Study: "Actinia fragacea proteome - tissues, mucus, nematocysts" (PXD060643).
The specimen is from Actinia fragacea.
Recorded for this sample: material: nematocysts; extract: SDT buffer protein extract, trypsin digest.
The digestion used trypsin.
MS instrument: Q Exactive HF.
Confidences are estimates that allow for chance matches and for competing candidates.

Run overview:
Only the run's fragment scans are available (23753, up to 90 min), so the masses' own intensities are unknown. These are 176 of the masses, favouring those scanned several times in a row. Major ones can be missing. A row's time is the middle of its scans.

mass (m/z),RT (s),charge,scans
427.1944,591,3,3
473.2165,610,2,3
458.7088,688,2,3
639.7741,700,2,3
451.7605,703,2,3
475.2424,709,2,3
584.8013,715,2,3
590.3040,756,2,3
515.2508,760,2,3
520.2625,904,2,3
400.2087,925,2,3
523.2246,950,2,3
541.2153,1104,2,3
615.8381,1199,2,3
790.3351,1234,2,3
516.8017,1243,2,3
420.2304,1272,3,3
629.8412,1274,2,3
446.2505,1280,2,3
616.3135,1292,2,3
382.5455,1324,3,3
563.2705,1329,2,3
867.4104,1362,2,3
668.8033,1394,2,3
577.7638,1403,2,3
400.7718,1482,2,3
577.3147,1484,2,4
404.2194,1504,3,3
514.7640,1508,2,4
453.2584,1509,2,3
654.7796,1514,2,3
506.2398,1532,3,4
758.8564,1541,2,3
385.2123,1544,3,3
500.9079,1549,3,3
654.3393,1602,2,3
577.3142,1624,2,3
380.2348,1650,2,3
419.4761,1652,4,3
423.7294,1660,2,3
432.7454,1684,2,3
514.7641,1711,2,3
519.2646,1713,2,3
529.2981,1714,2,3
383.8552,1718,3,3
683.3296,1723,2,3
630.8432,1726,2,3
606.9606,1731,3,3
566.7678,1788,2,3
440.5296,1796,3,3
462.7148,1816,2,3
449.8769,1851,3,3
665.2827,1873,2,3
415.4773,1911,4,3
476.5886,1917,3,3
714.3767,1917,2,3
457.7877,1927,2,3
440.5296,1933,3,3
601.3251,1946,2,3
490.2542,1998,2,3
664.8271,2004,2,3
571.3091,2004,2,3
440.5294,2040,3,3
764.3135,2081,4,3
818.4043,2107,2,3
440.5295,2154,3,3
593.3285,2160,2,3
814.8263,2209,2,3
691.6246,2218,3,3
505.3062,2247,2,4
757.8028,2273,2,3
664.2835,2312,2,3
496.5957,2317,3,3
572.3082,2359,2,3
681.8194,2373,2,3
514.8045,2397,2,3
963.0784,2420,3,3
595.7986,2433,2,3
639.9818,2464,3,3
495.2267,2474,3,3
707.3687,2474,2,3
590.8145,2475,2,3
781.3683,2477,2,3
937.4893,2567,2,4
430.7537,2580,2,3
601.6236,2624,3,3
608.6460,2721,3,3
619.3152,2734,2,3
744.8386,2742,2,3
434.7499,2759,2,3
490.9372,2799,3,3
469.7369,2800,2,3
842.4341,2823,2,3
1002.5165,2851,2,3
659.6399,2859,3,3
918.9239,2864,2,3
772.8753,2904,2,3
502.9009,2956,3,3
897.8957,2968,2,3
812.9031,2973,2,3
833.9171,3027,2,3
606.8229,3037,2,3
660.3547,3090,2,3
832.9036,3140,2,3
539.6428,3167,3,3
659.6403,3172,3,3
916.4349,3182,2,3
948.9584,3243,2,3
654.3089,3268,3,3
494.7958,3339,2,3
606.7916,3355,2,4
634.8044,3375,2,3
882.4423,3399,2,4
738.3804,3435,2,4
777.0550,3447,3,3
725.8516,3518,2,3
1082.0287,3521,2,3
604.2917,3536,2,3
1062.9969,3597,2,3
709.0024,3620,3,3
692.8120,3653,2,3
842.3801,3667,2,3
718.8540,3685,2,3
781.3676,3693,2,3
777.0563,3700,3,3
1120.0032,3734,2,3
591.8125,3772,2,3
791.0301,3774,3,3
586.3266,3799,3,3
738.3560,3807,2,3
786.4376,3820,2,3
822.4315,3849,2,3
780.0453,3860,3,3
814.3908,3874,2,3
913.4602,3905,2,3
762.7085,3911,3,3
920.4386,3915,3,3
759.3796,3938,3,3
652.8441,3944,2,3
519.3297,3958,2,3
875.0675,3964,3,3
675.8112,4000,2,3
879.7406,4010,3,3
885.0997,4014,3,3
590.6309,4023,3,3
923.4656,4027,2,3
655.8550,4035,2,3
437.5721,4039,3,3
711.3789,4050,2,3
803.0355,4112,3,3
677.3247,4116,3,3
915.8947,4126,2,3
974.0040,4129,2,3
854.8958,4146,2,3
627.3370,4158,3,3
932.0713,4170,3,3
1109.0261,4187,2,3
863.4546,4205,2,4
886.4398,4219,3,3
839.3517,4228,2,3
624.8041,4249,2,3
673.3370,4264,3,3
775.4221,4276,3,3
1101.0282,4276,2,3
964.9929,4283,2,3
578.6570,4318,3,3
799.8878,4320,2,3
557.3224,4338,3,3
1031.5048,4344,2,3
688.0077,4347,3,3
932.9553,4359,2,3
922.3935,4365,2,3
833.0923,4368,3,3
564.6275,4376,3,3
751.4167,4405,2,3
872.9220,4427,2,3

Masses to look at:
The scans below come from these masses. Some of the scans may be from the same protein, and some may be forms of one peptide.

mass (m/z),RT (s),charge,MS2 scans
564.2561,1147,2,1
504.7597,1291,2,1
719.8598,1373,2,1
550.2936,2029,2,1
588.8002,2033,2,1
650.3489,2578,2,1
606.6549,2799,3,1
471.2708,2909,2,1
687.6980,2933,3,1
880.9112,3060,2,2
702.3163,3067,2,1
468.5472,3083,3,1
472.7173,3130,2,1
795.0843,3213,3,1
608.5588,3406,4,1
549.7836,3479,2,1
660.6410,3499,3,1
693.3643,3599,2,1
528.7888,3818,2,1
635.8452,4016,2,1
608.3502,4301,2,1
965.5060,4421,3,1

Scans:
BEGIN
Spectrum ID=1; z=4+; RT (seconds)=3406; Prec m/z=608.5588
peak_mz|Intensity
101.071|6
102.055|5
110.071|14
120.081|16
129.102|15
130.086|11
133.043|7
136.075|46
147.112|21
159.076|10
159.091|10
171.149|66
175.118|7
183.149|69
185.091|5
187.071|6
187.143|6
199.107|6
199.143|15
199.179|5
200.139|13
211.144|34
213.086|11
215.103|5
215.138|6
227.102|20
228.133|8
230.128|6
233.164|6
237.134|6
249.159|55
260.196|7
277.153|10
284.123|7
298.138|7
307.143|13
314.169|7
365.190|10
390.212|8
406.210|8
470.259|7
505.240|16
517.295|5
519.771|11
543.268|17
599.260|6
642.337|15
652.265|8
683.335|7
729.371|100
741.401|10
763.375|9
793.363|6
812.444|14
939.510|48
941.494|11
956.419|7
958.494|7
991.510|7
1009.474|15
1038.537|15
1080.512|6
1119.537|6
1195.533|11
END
Ranked matches:
- VVDAPIFHVNADDPEAVVHVC(cam)K (very high)
From: 2-oxoglutarate dehydrogenase, mitochondrial (LOC116302567, A0A6P8ILR2, Actinia tenebrosa)
Peak annotations: {"a2": 171.149, "y1": 147.112, "y4": 543.268, "imm. F": 120.081, "y9": 1038.537, "y5": 642.337, "y1-H2O": 129.102, "b2": 199.143, "y7": 812.444, "imm. H": 110.071, "y2": 307.143, "y1-NH3": 130.086, "y9++": 519.771, "y6": 741.401, "y3": 406.210, "imm. C(cam)": 133.043, "b3": 314.169, "internal PEA": 298.138, "internal DAP": 284.123, "imm. E": 102.055}

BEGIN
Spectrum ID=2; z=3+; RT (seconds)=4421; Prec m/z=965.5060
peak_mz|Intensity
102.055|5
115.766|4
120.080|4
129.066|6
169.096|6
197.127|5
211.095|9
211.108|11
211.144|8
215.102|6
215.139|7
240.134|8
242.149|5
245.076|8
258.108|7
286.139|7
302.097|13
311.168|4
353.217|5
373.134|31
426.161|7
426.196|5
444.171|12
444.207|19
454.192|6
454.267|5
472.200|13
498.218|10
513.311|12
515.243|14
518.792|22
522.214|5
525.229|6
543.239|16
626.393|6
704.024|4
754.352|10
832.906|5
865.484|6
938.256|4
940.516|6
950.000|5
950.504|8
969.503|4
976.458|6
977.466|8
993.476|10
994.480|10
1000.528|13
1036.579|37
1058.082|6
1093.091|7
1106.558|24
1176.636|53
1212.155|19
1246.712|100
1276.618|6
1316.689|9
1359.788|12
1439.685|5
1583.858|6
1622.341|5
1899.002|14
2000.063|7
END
Ranked matches:
- AGEDVAPAAITPSMSHIPLPPSELPLAGR (high)
From: Transporter (LOC116296259, A0A6P8I597, Actinia tenebrosa)
Peak annotations: {"y12": 1246.712, "y23++": 1176.636, "y10": 1036.579, "b4": 373.134, "y10++": 518.792, "a5": 444.207, "y24++": 1212.155, "b6": 543.239, "a6": 515.243, "y18": 1899.002, "y19++": 1000.528, "b5": 472.200, "internal GED": 302.097, "y13": 1359.788, "y5": 513.311, "internal APA": 240.134, "y18++ isotope": 950.504, "internal IP": 211.144, "internal ED": 245.076, "internal IT": 215.139, "b3": 258.108, "internal DVA": 286.139, "y19": 2000.063, "internal AP": 169.096, "internal DV": 215.102, "b2": 129.066, "b6-H2O": 525.229, "b5-H2O": 454.192, "y6": 626.393, "internal PAAIT": 454.267, "internal PAAI": 353.217, "internal LAG": 242.149, "internal IT-H2O": 197.127, "imm. E": 102.055, "y18++": 950.000, "internal APAA": 311.168}

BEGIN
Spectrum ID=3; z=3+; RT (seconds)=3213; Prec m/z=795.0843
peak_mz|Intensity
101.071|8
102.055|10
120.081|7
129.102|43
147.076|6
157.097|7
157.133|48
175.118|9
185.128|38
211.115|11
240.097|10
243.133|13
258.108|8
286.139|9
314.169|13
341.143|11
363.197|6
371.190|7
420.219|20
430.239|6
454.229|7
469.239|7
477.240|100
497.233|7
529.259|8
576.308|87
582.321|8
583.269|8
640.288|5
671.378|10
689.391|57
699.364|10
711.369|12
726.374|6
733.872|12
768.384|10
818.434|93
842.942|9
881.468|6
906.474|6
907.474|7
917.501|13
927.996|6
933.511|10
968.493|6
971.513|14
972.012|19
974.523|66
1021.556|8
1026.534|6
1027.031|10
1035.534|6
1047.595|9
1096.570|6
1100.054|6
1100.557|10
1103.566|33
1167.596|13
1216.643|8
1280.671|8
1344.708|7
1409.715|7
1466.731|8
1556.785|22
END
Ranked matches:
- ALEQSGLKPDQLEGVEIVGGSTR (very high)
From: Heat shock 70 kDa protein 4-like isoform X1 (LOC116299018, A0A6P8I4K5, Actinia tenebrosa)
Peak annotations: {"y5": 477.240, "y8": 818.434, "y6": 576.308, "y10": 974.523, "y7": 689.391, "a2": 157.133, "internal GV-CO": 129.102, "b2": 185.128, "y11": 1103.566, "y15": 1556.785, "y4": 420.219, "y19++ isotope": 972.012, "y19++": 971.513, "b11": 1167.596, "y9": 917.501, "b3": 314.169, "internal LE": 243.133, "b14++": 733.872, "internal PDQ": 341.143, "b7": 699.364, "internal EQ-H2O": 240.097, "imm. E": 102.055, "y21++ isotope": 1100.557, "y20-NH3++": 1027.031, "y7-H2O": 671.378, "y1": 175.118, "y16++": 842.942, "internal EGV": 286.139, "b5": 529.259, "internal PDQLE": 583.269, "b14": 1466.731, "y12": 1216.643, "imm. Q": 101.071, "internal EQ": 258.108, "b12": 1280.671, "b13": 1409.715, "internal KPDQ": 469.239, "internal GV": 157.097, "internal PDQL": 454.229, "y13": 1344.708, "internal LEQ": 371.190, "y21++": 1100.054, "y20-H2O++": 1026.534, "y18++": 927.996, "y20++": 1035.534, "y3": 363.197, "internal PDQLEG": 640.288}

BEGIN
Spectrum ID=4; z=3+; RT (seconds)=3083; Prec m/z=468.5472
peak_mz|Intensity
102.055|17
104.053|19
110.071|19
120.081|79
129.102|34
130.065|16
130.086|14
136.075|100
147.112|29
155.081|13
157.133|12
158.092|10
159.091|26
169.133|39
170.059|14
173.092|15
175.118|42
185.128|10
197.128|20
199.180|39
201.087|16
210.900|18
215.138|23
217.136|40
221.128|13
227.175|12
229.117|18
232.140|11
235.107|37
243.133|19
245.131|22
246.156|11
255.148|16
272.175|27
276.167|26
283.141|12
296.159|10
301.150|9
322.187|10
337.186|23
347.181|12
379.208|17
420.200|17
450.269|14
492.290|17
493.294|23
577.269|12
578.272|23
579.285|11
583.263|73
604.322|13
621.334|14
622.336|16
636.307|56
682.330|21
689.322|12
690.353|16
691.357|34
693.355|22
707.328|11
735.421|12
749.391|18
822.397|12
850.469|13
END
Ranked matches:
- NSVEEYVYNMR (very high)
From: Heat shock 70 kDa protein 4-like isoform X1 (LOC116299018, A0A6P8I4K5, Actinia tenebrosa)
Peak annotations: {"imm. Y": 136.075, "y4": 583.263, "y1": 175.118, "y5": 682.330, "imm. M": 104.053, "y3": 420.200, "imm. E": 102.055, "b3-H2O": 283.141, "y1-NH3": 158.092, "b3": 301.150}

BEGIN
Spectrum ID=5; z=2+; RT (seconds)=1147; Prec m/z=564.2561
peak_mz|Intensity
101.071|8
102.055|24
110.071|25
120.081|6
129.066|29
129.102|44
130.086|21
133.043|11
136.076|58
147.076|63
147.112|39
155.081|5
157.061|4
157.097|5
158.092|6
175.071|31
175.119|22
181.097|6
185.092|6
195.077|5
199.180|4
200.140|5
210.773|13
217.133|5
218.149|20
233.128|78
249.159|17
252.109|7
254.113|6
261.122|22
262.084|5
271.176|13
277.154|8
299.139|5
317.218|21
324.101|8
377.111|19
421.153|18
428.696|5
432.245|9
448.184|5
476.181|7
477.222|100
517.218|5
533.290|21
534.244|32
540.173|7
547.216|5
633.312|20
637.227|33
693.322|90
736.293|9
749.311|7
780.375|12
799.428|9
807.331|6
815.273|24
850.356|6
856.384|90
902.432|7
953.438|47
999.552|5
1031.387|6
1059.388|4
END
Ranked matches:
- SSPYC(cam)TDVAK (very high)
From: 2-oxoglutarate dehydrogenase, mitochondrial (LOC116302567, A0A6P8ILR2, Actinia tenebrosa)
Peak annotations: {"y8++": 477.222, "y7": 856.384, "y6": 693.322, "internal PY-CO": 233.128, "a2": 147.076, "imm. Y": 136.076, "y8": 953.438, "y1-H2O": 129.102, "y1": 147.112, "internal PYC(cam)TD": 637.227, "b2": 175.071, "internal PY": 261.122, "y1-NH3": 130.086, "y5": 533.290, "y3": 317.218, "y2": 218.149, "internal C(cam)TD": 377.111, "internal PYC(cam)": 421.153, "imm. C(cam)": 133.043, "internal PYC(cam)TDV": 736.293, "y4": 432.245, "internal YC(cam)": 324.101, "internal YC(cam)TD": 540.173, "internal C(cam)TDV": 476.181, "internal SP": 185.092, "b3-H2O": 254.113, "y7++": 428.696, "internal C(cam)T": 262.084, "internal SP-CO": 157.097, "y2-H2O": 200.140, "b2-H2O": 157.061}

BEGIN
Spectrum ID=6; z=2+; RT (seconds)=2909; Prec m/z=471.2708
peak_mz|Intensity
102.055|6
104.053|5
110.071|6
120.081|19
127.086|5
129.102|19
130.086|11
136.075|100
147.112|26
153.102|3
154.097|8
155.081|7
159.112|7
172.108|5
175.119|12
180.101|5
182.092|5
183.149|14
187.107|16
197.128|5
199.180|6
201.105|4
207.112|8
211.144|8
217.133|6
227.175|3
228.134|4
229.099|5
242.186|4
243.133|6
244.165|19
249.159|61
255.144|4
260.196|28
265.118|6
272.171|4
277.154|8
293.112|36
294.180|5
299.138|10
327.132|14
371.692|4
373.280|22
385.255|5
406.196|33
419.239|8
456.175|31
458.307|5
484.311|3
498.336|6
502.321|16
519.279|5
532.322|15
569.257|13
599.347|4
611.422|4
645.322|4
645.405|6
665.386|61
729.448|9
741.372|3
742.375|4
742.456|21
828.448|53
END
Ranked matches:
- IYYELLK (very high)
From: 2-oxoglutarate dehydrogenase, mitochondrial (LOC116302567, A0A6P8ILR2, Actinia tenebrosa)
Peak annotations: {"imm. Y": 136.075, "y5": 665.386, "a2": 249.159, "y6": 828.448, "internal YE": 293.112, "internal YEL": 406.196, "internal YYE": 456.175, "y2": 260.196, "y1": 147.112, "y3": 373.280, "y1-H2O": 129.102, "y4": 502.321, "internal YY": 327.132, "b4": 569.257, "y1-NH3": 130.086, "internal YY-CO": 299.138, "b2": 277.154, "internal EL": 243.133, "internal LL-CO": 199.180, "internal YE-CO": 265.118, "imm. E": 102.055, "internal YELL": 519.279, "y2-H2O": 242.186, "y4-H2O": 484.311, "internal LL": 227.175}

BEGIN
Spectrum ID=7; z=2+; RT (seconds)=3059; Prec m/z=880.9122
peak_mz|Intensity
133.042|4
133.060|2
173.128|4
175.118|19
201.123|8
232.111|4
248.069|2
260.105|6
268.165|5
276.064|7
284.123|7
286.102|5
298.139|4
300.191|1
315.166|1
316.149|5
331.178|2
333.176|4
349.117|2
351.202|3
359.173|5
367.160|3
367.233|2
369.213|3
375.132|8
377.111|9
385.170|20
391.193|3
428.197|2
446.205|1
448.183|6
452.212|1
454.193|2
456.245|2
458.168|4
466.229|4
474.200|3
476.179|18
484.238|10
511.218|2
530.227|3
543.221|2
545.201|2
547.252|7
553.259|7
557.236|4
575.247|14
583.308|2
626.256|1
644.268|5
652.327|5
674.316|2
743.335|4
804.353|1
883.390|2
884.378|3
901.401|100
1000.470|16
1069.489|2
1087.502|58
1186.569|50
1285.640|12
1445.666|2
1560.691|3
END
Ranked matches:
- VTDC(cam)VVSVPSYYTDR (very high)
From: Heat shock 70 kDa protein 4-like isoform X1 (LOC116299018, A0A6P8I4K5, Actinia tenebrosa)
Peak annotations: {"y7": 901.401, "y9": 1087.502, "y10": 1186.569, "y1": 175.118, "b4": 476.179, "y8": 1000.470, "b5": 575.247, "y11": 1285.640, "internal TDC(cam)": 377.111, "b2": 201.123, "internal DC(cam)V": 375.132, "a5": 547.252, "internal DC(cam)": 276.064, "a4": 448.183, "internal C(cam)V": 260.105, "internal C(cam)VV": 359.173, "b3": 316.149, "imm. C(cam)": 133.042, "a2": 173.128, "b3-H2O": 298.139, "b4-H2O": 458.168, "internal C(cam)V-CO": 232.111, "b5-H2O": 557.236, "b7-H2O": 743.335, "internal DC(cam)VV": 474.200, "y7-NH3": 884.378, "y13": 1560.691, "y3": 391.193, "b6": 674.316, "y12": 1445.666, "y7-H2O": 883.390, "internal DC(cam)-CO": 248.069, "internal PSYY": 511.218, "y9-H2O": 1069.489, "internal C(cam)VVS": 446.205, "y6": 804.353}

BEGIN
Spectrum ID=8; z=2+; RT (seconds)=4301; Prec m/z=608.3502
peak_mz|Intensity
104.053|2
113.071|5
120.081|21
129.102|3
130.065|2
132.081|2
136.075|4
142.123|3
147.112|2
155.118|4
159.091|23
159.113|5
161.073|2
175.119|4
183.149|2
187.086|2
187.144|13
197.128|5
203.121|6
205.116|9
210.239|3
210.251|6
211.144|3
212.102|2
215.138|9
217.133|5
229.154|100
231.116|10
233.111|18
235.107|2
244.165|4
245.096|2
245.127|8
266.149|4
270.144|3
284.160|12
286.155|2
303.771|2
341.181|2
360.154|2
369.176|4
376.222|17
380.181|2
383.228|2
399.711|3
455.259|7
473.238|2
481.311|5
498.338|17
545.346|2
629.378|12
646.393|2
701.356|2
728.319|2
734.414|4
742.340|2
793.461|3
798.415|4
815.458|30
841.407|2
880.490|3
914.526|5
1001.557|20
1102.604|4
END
Ranked matches:
- ITSVWMPLIR (very high)
From: Mitochondrial Rho GTPase (LOC116303412, A0A6P8IPL1, Actinia tenebrosa)
Peak annotations: {"y6": 815.458, "imm. W": 159.091, "y8": 1001.557, "y4": 498.338, "a2": 187.144, "y5": 629.378, "b3-H2O": 284.160, "b2": 215.138, "b2-H2O": 197.128, "y4-NH3": 481.311, "y7": 914.526, "y1": 175.119, "y9": 1102.604, "b4-H2O": 383.228, "imm. M": 104.053}

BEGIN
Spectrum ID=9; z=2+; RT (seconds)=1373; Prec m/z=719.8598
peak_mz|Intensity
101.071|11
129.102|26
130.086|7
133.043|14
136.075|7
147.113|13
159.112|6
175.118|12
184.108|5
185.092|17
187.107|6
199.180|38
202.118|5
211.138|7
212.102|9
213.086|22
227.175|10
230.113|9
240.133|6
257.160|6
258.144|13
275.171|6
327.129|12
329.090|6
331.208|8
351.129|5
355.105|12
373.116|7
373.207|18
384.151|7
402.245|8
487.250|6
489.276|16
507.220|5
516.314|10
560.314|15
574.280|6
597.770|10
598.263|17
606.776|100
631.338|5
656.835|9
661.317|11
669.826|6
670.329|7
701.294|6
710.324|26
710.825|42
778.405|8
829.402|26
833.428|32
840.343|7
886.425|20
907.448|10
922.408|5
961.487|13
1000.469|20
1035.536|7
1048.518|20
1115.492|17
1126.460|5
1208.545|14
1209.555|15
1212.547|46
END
Ranked matches:
- IIPDNGPASSNPEK (very high)
From: 2-oxoglutarate dehydrogenase, mitochondrial (LOC116302567, A0A6P8ILR2, Actinia tenebrosa)
Peak annotations: {"y12++": 606.776, "y12": 1212.547, "a2": 199.180, "y8": 829.402, "y1-H2O": 129.102, "internal PD": 213.086, "y10": 1000.469, "y9": 886.425, "y3": 373.207, "y12-NH3++": 598.263, "y11": 1115.492, "internal PD-CO": 185.092, "y2-H2O": 258.144, "y1": 147.113, "internal PDN": 327.129, "y6": 661.317, "b2": 227.175, "y12-H2O++": 597.770, "internal NP": 212.102, "b8": 778.405, "internal PDNG": 384.151, "y1-NH3": 130.086, "y5": 574.280, "y4": 487.250, "internal NP-CO": 184.108}
Probably co-isolated: QTC(cam)SQLC(cam)ASAGVR, charge 2, m/z 719.33; its peaks: y1 175.118, b2 230.113, y3 331.208, y4 402.245, y5 489.276, y6 560.314, y8 833.428, y9 961.487, y10 1048.518, y11 1208.545

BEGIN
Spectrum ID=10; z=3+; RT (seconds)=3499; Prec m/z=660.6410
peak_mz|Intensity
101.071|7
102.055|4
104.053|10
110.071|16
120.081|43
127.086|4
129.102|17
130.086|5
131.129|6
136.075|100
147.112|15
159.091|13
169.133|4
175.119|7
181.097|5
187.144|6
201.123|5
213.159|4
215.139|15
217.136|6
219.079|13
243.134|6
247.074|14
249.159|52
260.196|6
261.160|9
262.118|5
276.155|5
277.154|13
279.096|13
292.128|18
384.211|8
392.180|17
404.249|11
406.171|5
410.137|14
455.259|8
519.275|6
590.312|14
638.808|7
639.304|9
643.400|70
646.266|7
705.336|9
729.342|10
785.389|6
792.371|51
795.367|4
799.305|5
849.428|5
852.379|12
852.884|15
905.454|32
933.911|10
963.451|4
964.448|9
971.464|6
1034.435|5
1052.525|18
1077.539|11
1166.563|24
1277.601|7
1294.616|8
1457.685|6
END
Ranked matches:
- IYDMYQNFISDADKEK (very high)
From: Heat shock 70 kDa protein 4-like isoform X1 (LOC116299018, A0A6P8I4K5, Actinia tenebrosa)
Peak annotations: {"imm. Y": 136.075, "a2": 249.159, "y7": 792.371, "imm. F": 120.081, "y8": 905.454, "y10": 1166.563, "internal YQ": 292.128, "y9": 1052.525, "b3": 392.180, "y1-H2O": 129.102, "y1": 147.112, "b14++": 852.884, "y5": 590.312, "internal DM": 247.074, "internal YDM": 410.137, "internal YD": 279.096, "internal DM-CO": 219.079, "b2": 277.154, "y14++": 852.379, "y3": 404.249, "y15++": 933.911, "imm. M": 104.053, "y12++": 729.342, "y6": 705.336, "internal FI": 261.160, "y11-NH3++": 639.304, "y11": 1294.616, "y11-NH3": 1277.601, "imm. Q": 101.071, "y11-H2O++": 638.808, "y4": 519.275, "y12": 1457.685, "internal NF": 262.118, "internal YQN": 406.171, "y2": 276.155, "internal IS": 201.123, "y1-NH3": 130.086, "imm. E": 102.055}

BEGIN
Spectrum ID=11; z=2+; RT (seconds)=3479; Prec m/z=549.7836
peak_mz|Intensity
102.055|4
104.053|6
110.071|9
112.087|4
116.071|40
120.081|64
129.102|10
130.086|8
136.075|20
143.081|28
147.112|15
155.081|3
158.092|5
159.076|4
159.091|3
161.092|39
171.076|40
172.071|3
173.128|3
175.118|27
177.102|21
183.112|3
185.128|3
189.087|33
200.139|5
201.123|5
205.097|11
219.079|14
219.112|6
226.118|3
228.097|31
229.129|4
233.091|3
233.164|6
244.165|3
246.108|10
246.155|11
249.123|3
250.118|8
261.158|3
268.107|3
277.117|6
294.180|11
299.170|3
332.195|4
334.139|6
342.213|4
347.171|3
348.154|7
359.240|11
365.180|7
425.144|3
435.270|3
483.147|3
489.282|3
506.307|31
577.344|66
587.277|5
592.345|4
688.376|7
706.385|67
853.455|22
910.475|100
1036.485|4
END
Ranked matches:
- STGFEAFLAR (very high)
From: 2-oxoglutarate dehydrogenase, mitochondrial (LOC116302567, A0A6P8ILR2, Actinia tenebrosa)
Peak annotations: {"y8": 910.475, "y6": 706.385, "y5": 577.344, "imm. F": 120.081, "b2-H2O": 171.076, "a2": 161.092, "b2": 189.087, "b3-H2O": 228.097, "y4": 506.307, "y1": 175.118, "y7": 853.455, "internal GF-CO": 177.102, "y3": 359.240, "internal GF": 205.097, "y2": 246.155, "b3": 246.108, "internal FEA": 348.154, "y6-H2O": 688.376, "internal FL-CO": 233.164, "internal GFE": 334.139, "internal AF": 219.112, "internal FE": 277.117, "y1-NH3": 158.092, "y2-NH3": 229.129, "internal AFL": 332.195, "internal TG": 159.076, "y3-NH3": 342.213, "imm. E": 102.055, "imm. R-NH3": 112.087, "internal LA": 185.128, "internal FE-CO": 249.123, "y4-NH3": 489.282, "internal FL": 261.158}

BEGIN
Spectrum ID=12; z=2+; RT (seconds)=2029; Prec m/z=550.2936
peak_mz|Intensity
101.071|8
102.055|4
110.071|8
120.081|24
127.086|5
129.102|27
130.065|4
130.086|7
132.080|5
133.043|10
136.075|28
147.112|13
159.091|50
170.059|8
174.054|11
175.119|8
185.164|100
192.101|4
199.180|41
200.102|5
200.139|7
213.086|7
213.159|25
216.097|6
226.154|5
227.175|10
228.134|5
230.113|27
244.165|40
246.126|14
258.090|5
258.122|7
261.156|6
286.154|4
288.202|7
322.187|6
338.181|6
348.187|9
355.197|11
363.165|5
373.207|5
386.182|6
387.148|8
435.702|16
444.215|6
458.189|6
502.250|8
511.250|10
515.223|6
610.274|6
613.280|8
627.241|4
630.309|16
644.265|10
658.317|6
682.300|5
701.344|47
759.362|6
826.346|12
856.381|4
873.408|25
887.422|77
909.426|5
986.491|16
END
Ranked matches:
- IVWAQEEPK (very high)
From: 2-oxoglutarate dehydrogenase, mitochondrial (LOC116302567, A0A6P8ILR2, Actinia tenebrosa)
Peak annotations: {"a2": 185.164, "y7": 887.422, "imm. W": 159.091, "y6": 701.344, "y2": 244.165, "y1-H2O": 129.102, "b2": 213.159, "y5": 630.309, "y8": 986.491, "y7-NH3++": 435.702, "y1": 147.112, "y3-H2O": 355.197, "y4": 502.250, "y5-NH3": 613.280, "internal QEE": 387.148, "imm. Q": 101.071, "y1-NH3": 130.086, "internal WA": 258.122, "internal WAQE": 515.223, "internal WAQ": 386.182, "y7++": 444.215, "internal AQEE": 458.189, "y2-H2O": 226.154, "y3": 373.207, "internal AQ": 200.102, "imm. E": 102.055, "internal VW": 286.154}

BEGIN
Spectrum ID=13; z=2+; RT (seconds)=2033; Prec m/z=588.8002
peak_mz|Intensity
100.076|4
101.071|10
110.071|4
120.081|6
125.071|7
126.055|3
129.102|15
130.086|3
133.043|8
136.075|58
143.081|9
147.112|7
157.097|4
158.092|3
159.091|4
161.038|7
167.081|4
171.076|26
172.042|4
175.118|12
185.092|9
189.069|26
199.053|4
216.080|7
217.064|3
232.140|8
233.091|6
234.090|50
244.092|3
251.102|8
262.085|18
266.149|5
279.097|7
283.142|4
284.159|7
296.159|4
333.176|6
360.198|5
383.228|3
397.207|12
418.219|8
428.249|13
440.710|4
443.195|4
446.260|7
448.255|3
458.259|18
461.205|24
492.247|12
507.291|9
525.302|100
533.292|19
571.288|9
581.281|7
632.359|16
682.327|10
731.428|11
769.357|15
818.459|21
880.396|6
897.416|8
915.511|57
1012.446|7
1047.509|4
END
Ranked matches:
- C(cam)TPSVVSLGEK (very high)
From: Heat shock 70 kDa protein 4-like isoform X1 (LOC116299018, A0A6P8I4K5, Actinia tenebrosa)
Peak annotations: {"y9": 915.511, "a2": 234.090, "y8": 818.459, "y5": 533.292, "b2": 262.085, "y9++": 458.259, "y6": 632.359, "y1-H2O": 129.102, "y4-H2O": 428.249, "y7": 731.428, "a1": 133.043, "y4": 446.260, "internal PSV": 284.159, "y1": 147.112, "y3": 333.176, "internal PSV-H2O": 266.149, "y1-NH3": 130.086, "internal PSVV": 383.228}

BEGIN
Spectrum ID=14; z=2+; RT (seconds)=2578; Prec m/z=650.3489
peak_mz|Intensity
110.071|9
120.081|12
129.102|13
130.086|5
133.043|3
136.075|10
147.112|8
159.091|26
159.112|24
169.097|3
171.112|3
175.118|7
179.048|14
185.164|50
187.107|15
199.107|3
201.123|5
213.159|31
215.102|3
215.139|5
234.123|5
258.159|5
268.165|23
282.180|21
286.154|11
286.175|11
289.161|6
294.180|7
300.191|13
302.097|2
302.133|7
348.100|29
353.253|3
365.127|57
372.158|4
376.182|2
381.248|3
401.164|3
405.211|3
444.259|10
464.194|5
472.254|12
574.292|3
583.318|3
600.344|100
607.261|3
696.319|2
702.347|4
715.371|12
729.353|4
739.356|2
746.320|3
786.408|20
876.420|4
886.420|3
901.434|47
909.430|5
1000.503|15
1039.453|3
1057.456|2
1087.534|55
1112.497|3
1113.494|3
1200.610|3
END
Ranked matches:
- VLSVDADPTLGGR (very high)
From: Heat shock 70 kDa protein 4-like isoform X1 (LOC116299018, A0A6P8I4K5, Actinia tenebrosa)
Peak annotations: {"y6": 600.344, "y11": 1087.534, "a2": 185.164, "y9": 901.434, "b2": 213.159, "internal SV-CO": 159.112, "b3-H2O": 282.180, "y8": 786.408, "y10": 1000.503, "internal SV": 187.107, "b3": 300.191, "y7": 715.371, "y1": 175.118, "internal SVD": 302.133, "y3": 289.161, "internal LS": 201.123, "internal TL": 215.139, "b4-H2O": 381.248, "internal SV-H2O": 169.097, "internal VD": 215.102, "y12": 1200.610, "internal LG": 171.112, "internal VDAD": 401.164, "y6-NH3": 583.318, "internal PT": 199.107, "internal DAD": 302.097}

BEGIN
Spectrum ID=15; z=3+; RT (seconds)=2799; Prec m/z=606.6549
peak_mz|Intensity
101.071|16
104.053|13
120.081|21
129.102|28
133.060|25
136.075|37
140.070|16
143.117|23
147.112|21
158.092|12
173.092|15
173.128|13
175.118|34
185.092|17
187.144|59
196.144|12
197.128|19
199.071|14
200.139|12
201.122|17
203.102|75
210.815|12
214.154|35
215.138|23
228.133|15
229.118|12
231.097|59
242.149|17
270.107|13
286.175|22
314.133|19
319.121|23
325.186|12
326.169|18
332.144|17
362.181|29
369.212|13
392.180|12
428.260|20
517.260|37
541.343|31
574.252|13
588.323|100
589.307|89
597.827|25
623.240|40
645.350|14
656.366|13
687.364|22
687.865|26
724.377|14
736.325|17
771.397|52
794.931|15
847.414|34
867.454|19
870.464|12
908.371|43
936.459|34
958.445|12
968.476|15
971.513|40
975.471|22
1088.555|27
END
Ranked matches:
- TETITAILQSDKPGSEK (very high)
From: Dehydrogenase/reductase SDR family member 1-like (LOC116306536, A0A6P8IZ65, Actinia tenebrosa)
Peak annotations: {"a2": 203.102, "b2": 231.097, "y5": 517.260, "y8": 847.414, "y1-H2O": 129.102, "y10": 1088.555, "y13++ isotope": 687.865, "y13++": 687.364, "internal ITA": 286.175, "y9": 975.471, "y1": 147.112, "b3-H2O": 314.133, "b3": 332.144, "imm. Q": 101.071, "y3-H2O++": 173.092, "y6": 645.350, "y9-NH3": 958.445}

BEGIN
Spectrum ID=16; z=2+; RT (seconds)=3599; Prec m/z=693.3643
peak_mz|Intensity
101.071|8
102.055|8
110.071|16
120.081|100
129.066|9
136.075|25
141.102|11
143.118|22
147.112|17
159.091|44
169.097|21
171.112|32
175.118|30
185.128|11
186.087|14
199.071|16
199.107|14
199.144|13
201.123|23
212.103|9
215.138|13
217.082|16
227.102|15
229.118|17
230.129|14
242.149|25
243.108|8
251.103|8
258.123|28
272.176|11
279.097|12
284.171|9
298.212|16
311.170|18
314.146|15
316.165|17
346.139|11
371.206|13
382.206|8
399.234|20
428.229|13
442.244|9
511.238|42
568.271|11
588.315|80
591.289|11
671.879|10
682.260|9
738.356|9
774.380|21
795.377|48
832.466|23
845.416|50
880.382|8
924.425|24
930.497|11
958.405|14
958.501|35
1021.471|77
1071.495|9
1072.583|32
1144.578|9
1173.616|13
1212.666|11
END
Ranked matches:
- AVAWLAADPNVMK (very high)
From: Dehydrogenase/reductase SDR family member 1-like (LOC116306536, A0A6P8IZ65, Actinia tenebrosa)
Peak annotations: {"y5": 588.315, "y8": 845.416, "imm. W": 159.091, "y9": 958.501, "b2": 171.112, "b3": 242.149, "a2": 143.118, "y7": 774.380, "internal PNV": 311.170, "y1": 147.112, "b4": 428.229, "internal AWL": 371.206, "y10": 1144.578, "internal AWLA": 442.244}
Probably co-isolated: ESFPEGFTWER, charge 2, m/z 692.81; its peaks: y1 175.118, b2 217.082, y4 591.289, y5 738.356, y6 795.377, y8 1021.471

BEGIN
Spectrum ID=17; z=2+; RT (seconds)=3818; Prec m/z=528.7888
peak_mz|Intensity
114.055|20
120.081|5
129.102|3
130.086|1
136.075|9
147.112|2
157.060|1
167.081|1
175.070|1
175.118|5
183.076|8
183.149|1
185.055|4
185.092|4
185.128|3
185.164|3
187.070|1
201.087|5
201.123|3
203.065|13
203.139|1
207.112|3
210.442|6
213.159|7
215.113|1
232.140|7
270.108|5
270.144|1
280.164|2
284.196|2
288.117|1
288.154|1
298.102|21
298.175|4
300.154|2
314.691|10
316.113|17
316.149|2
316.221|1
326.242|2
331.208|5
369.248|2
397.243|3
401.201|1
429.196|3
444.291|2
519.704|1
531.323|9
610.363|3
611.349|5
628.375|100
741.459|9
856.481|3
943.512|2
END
Ranked matches:
- (ac)-ASDLPSLVGR (very high)
From: Dehydrogenase/reductase SDR family member 1-like (LOC116306536, A0A6P8IZ65, Actinia tenebrosa)
Peak annotations: {"y6": 628.375, "b3-H2O": 298.102, "b1": 114.055, "b3": 316.113, "internal SD": 203.065, "y6++": 314.691, "y7": 741.459, "y5": 531.323, "b2-H2O": 183.076, "y2": 232.140, "internal LV": 213.159, "y3": 331.208, "y6-NH3": 611.349, "y1": 175.118, "b2": 201.087, "internal LPS": 298.175, "internal PS": 185.092, "internal SD-H2O": 185.055, "y8": 856.481, "internal SL": 201.123, "b4": 429.196, "internal PSLV": 397.243, "internal LV-CO": 185.164, "y6-H2O": 610.363, "y9": 943.512, "internal LPS-H2O": 280.164, "y4": 444.291, "internal SDL": 316.149, "y2-NH3": 215.113, "internal SD-CO": 175.070, "a4": 401.201, "a3": 288.117, "internal PS-H2O": 167.081}

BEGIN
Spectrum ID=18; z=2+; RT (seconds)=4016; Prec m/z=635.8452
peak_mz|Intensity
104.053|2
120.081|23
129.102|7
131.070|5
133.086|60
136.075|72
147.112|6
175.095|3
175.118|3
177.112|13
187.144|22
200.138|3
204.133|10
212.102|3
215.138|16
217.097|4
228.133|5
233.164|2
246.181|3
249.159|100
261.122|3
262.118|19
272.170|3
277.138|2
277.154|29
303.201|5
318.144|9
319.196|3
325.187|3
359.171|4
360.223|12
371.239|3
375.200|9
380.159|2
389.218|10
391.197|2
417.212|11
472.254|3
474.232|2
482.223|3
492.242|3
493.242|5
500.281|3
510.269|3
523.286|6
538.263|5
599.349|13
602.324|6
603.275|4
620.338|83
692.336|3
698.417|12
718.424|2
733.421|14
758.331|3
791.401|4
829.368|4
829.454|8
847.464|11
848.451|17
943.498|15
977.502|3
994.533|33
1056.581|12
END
Ranked matches:
- YLFNIPYGVGK (very high)
From: Dehydrogenase/reductase SDR family member 1-like (LOC116306536, A0A6P8IZ65, Actinia tenebrosa)
Peak annotations: {"a2": 249.159, "y6": 620.338, "imm. Y": 136.075, "y9": 994.533, "b2": 277.154, "imm. F": 120.081, "internal FN": 262.118, "y7": 733.421, "y4": 360.223, "y8": 847.464, "internal PYGV": 417.212, "y2": 204.133, "internal PYG": 318.144, "internal LFN": 375.200, "y1-H2O": 129.102, "y1": 147.112, "y5": 523.286, "y3": 303.201, "b4": 538.263, "internal NI": 228.133, "internal NI-CO": 200.138, "y9-NH3": 977.502, "internal FNIP": 472.254, "internal PY": 261.122, "internal NIP": 325.187, "a4": 510.269, "internal PYGVG": 474.232}

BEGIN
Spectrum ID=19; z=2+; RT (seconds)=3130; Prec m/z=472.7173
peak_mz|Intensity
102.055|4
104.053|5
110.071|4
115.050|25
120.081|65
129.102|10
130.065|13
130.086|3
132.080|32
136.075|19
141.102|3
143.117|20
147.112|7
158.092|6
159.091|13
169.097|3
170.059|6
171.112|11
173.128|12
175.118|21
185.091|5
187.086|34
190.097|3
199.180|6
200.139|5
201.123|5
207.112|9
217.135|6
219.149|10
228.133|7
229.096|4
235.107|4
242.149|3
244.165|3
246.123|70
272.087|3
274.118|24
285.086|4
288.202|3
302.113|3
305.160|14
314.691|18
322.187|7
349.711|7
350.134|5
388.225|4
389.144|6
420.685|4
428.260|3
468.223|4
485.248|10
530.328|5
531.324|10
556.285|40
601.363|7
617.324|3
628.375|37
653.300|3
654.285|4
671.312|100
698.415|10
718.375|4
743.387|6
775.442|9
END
Ranked matches:
- SWDAYFR (very high)
From: 2-oxoglutarate dehydrogenase, mitochondrial (LOC116302567, A0A6P8ILR2, Actinia tenebrosa)
Peak annotations: {"y5": 671.312, "a2": 246.123, "imm. F": 120.081, "y4": 556.285, "b2": 274.118, "y1": 175.118, "imm. Y": 136.075, "y2-NH3": 305.160, "imm. W": 159.091, "y3": 485.248, "internal AY-CO": 207.112, "y2": 322.187, "b3": 389.144, "y1-NH3": 158.092, "internal DAY": 350.134, "internal AY": 235.107, "y5-NH3": 654.285, "y6-NH3++": 420.685, "y3-NH3": 468.223, "internal WD": 302.113, "y5-H2O": 653.300}

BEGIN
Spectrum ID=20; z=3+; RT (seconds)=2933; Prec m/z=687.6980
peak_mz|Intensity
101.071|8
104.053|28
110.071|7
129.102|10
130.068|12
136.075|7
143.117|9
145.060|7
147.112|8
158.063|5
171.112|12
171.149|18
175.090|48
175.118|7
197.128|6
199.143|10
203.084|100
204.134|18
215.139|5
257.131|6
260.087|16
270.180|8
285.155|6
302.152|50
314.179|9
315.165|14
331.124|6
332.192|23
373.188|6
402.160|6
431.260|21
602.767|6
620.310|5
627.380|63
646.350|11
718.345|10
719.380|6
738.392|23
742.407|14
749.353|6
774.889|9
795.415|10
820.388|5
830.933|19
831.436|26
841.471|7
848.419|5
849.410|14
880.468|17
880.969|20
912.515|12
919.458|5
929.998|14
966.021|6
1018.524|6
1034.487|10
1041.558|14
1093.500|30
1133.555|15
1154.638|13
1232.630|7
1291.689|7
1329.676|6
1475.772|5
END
Ranked matches:
- MAVVANPSHLEAVDPVVQGK (very high)
From: 2-oxoglutarate dehydrogenase, mitochondrial (LOC116302567, A0A6P8ILR2, Actinia tenebrosa)
Peak annotations: {"b2": 203.084, "y6": 627.380, "b3": 302.152, "a2": 175.090, "imm. M": 104.053, "y16++ isotope": 831.436, "y3": 332.192, "y14++": 738.392, "y4": 431.260, "y17++ isotope": 880.969, "y16++": 830.933, "internal VV-CO": 171.149, "y2": 204.134, "y17++": 880.468, "y18++": 929.998, "y3-NH3": 315.165, "y7": 742.407, "y10": 1041.558, "y11": 1154.638, "internal AV": 171.112, "y9": 912.515, "y12++": 646.350, "y15++": 795.415, "y1-H2O": 129.102, "internal VV": 199.143, "internal AV-CO": 143.117, "y3-H2O": 314.179, "y1": 147.112, "internal AVV": 270.180, "imm. Q": 101.071, "y8": 841.471, "y12": 1291.689, "imm. H": 110.071, "internal VAN": 285.155, "internal PV": 197.128, "y14": 1475.772}

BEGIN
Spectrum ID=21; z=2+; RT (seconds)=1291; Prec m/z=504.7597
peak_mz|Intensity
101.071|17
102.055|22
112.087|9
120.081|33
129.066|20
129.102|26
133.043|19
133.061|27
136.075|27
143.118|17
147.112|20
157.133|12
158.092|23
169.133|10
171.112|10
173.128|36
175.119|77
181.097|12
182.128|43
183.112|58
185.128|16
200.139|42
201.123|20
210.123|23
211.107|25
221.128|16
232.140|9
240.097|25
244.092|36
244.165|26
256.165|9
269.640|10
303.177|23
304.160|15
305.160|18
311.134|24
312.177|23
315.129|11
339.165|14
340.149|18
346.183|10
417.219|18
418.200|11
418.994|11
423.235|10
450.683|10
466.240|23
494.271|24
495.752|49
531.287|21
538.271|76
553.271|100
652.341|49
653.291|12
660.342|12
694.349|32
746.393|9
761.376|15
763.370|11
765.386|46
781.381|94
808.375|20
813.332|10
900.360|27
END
Ranked matches:
- QVEVSYAGR (very high)
From: 2-oxoglutarate dehydrogenase, mitochondrial (LOC116302567, A0A6P8ILR2, Actinia tenebrosa)
Peak annotations: {"y5": 553.271, "y7": 781.381, "y1": 175.119, "precursor-H2O++": 495.752, "y6": 652.341, "a2": 200.139, "imm. Y": 136.075, "b2-NH3": 211.107, "y4": 466.240, "y1-NH3": 158.092, "y3": 303.177, "b2-H2O": 210.123, "imm. E": 102.055, "b3-NH3": 340.149, "a1": 101.071, "b3-H2O": 339.165, "y7-H2O": 763.370, "y2": 232.140, "imm. R-NH3": 112.087}

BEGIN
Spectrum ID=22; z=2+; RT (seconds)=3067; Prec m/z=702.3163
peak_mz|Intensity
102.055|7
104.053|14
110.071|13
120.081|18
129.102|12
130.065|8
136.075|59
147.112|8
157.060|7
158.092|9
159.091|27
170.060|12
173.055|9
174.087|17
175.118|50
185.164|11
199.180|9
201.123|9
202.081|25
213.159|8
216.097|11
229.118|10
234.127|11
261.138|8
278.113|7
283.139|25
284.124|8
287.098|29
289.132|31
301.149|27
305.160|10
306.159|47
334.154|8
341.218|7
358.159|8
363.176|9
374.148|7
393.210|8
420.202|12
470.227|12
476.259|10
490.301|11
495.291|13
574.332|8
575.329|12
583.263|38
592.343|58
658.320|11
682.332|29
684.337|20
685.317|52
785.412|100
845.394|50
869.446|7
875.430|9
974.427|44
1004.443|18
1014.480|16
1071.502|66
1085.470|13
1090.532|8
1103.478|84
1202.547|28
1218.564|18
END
Same neutral mass as scan 4, in a different charge state and at about the same time. Shared peaks include scan 4's b3, y1, y3, y4 and y5.
Ranked matches:
- NSVEEYVYNMR (very high)
From: Heat shock 70 kDa protein 4-like isoform X1 (LOC116299018, A0A6P8I4K5, Actinia tenebrosa)
Peak annotations: {"y8": 1103.478, "imm. Y": 136.075, "y1": 175.118, "y6": 845.394, "y2": 306.159, "y7": 974.427, "y4": 583.263, "y2-NH3": 289.132, "y5": 682.332, "y9": 1202.547, "b3": 301.149, "b2": 202.081, "b3-H2O": 283.139, "a2": 174.087, "imm. M": 104.053, "y8-H2O": 1085.470, "y3": 420.202, "internal VE": 229.118, "y1-NH3": 158.092, "internal VE-CO": 201.123, "b3-NH3": 284.124, "internal VEE": 358.159, "internal YN": 278.113, "imm. E": 102.055}

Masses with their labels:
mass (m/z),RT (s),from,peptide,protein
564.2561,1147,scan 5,SSPYC(cam)TDVAK,"2-oxoglutarate dehydrogenase, mitochondrial (A0A6P8ILR2)"
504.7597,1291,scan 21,QVEVSYAGR,"2-oxoglutarate dehydrogenase, mitochondrial (A0A6P8ILR2)"
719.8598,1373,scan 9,IIPDNGPASSNPEK,"2-oxoglutarate dehydrogenase, mitochondrial (A0A6P8ILR2)"
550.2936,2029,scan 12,IVWAQEEPK,"2-oxoglutarate dehydrogenase, mitochondrial (A0A6P8ILR2)"
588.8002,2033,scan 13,C(cam)TPSVVSLGEK,Heat shock 70 kDa protein 4-like isoform X1 (A0A6P8I4K5)
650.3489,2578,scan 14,VLSVDADPTLGGR,Heat shock 70 kDa protein 4-like isoform X1 (A0A6P8I4K5)
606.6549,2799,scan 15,TETITAILQSDKPGSEK,Dehydrogenase/reductase SDR family member 1-like (A0A6P8IZ65)
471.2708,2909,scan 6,IYYELLK,"2-oxoglutarate dehydrogenase, mitochondrial (A0A6P8ILR2)"
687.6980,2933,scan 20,MAVVANPSHLEAVDPVVQGK,"2-oxoglutarate dehydrogenase, mitochondrial (A0A6P8ILR2)"
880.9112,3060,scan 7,VTDC(cam)VVSVPSYYTDR,Heat shock 70 kDa protein 4-like isoform X1 (A0A6P8I4K5)
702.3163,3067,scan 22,NSVEEYVYNMR,Heat shock 70 kDa protein 4-like isoform X1 (A0A6P8I4K5)
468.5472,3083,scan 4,NSVEEYVYNMR,Heat shock 70 kDa protein 4-like isoform X1 (A0A6P8I4K5)
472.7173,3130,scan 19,SWDAYFR,"2-oxoglutarate dehydrogenase, mitochondrial (A0A6P8ILR2)"
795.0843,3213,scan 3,ALEQSGLKPDQLEGVEIVGGSTR,Heat shock 70 kDa protein 4-like isoform X1 (A0A6P8I4K5)
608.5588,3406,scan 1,VVDAPIFHVNADDPEAVVHVC(cam)K,"2-oxoglutarate dehydrogenase, mitochondrial (A0A6P8ILR2)"
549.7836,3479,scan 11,STGFEAFLAR,"2-oxoglutarate dehydrogenase, mitochondrial (A0A6P8ILR2)"
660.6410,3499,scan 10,IYDMYQNFISDADKEK,Heat shock 70 kDa protein 4-like isoform X1 (A0A6P8I4K5)
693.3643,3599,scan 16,AVAWLAADPNVMK,Dehydrogenase/reductase SDR family member 1-like (A0A6P8IZ65)
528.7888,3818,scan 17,(ac)-ASDLPSLVGR,Dehydrogenase/reductase SDR family member 1-like (A0A6P8IZ65)
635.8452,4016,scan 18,YLFNIPYGVGK,Dehydrogenase/reductase SDR family member 1-like (A0A6P8IZ65)
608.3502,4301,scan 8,ITSVWMPLIR,Mitochondrial Rho GTPase (A0A6P8IPL1)
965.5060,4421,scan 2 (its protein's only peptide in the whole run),AGEDVAPAAITPSMSHIPLPPSELPLAGR,Transporter (A0A6P8I597) (rests on one peptide)

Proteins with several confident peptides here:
- Scans 1, 5, 6, 9, 11, 12, 19, 20 and 21: 9 peptides of 2-oxoglutarate dehydrogenase, mitochondrial (LOC116302567, A0A6P8ILR2, Actinia tenebrosa). These scans cover residues 66-72, 249-258, 356-375, 445-476, 870-883, 894-900, 939-947 and 966-974 of its 1001 residues.
- Scans 3, 4, 7, 10, 13, 14 and 22: 6 peptides of Heat shock 70 kDa protein 4-like isoform X1 (LOC116299018, A0A6P8I4K5, Actinia tenebrosa). These scans cover residues 34-44, 137-151, 220-232, 322-344, 621-631 and 634-649 of its 843 residues.
- Scans 15, 16, 17 and 18: 4 peptides of Dehydrogenase/reductase SDR family member 1-like (LOC116306536, A0A6P8IZ65, Actinia tenebrosa). These scans cover residues 2-11, 160-170, 201-217 and 234-246 of its 317 residues.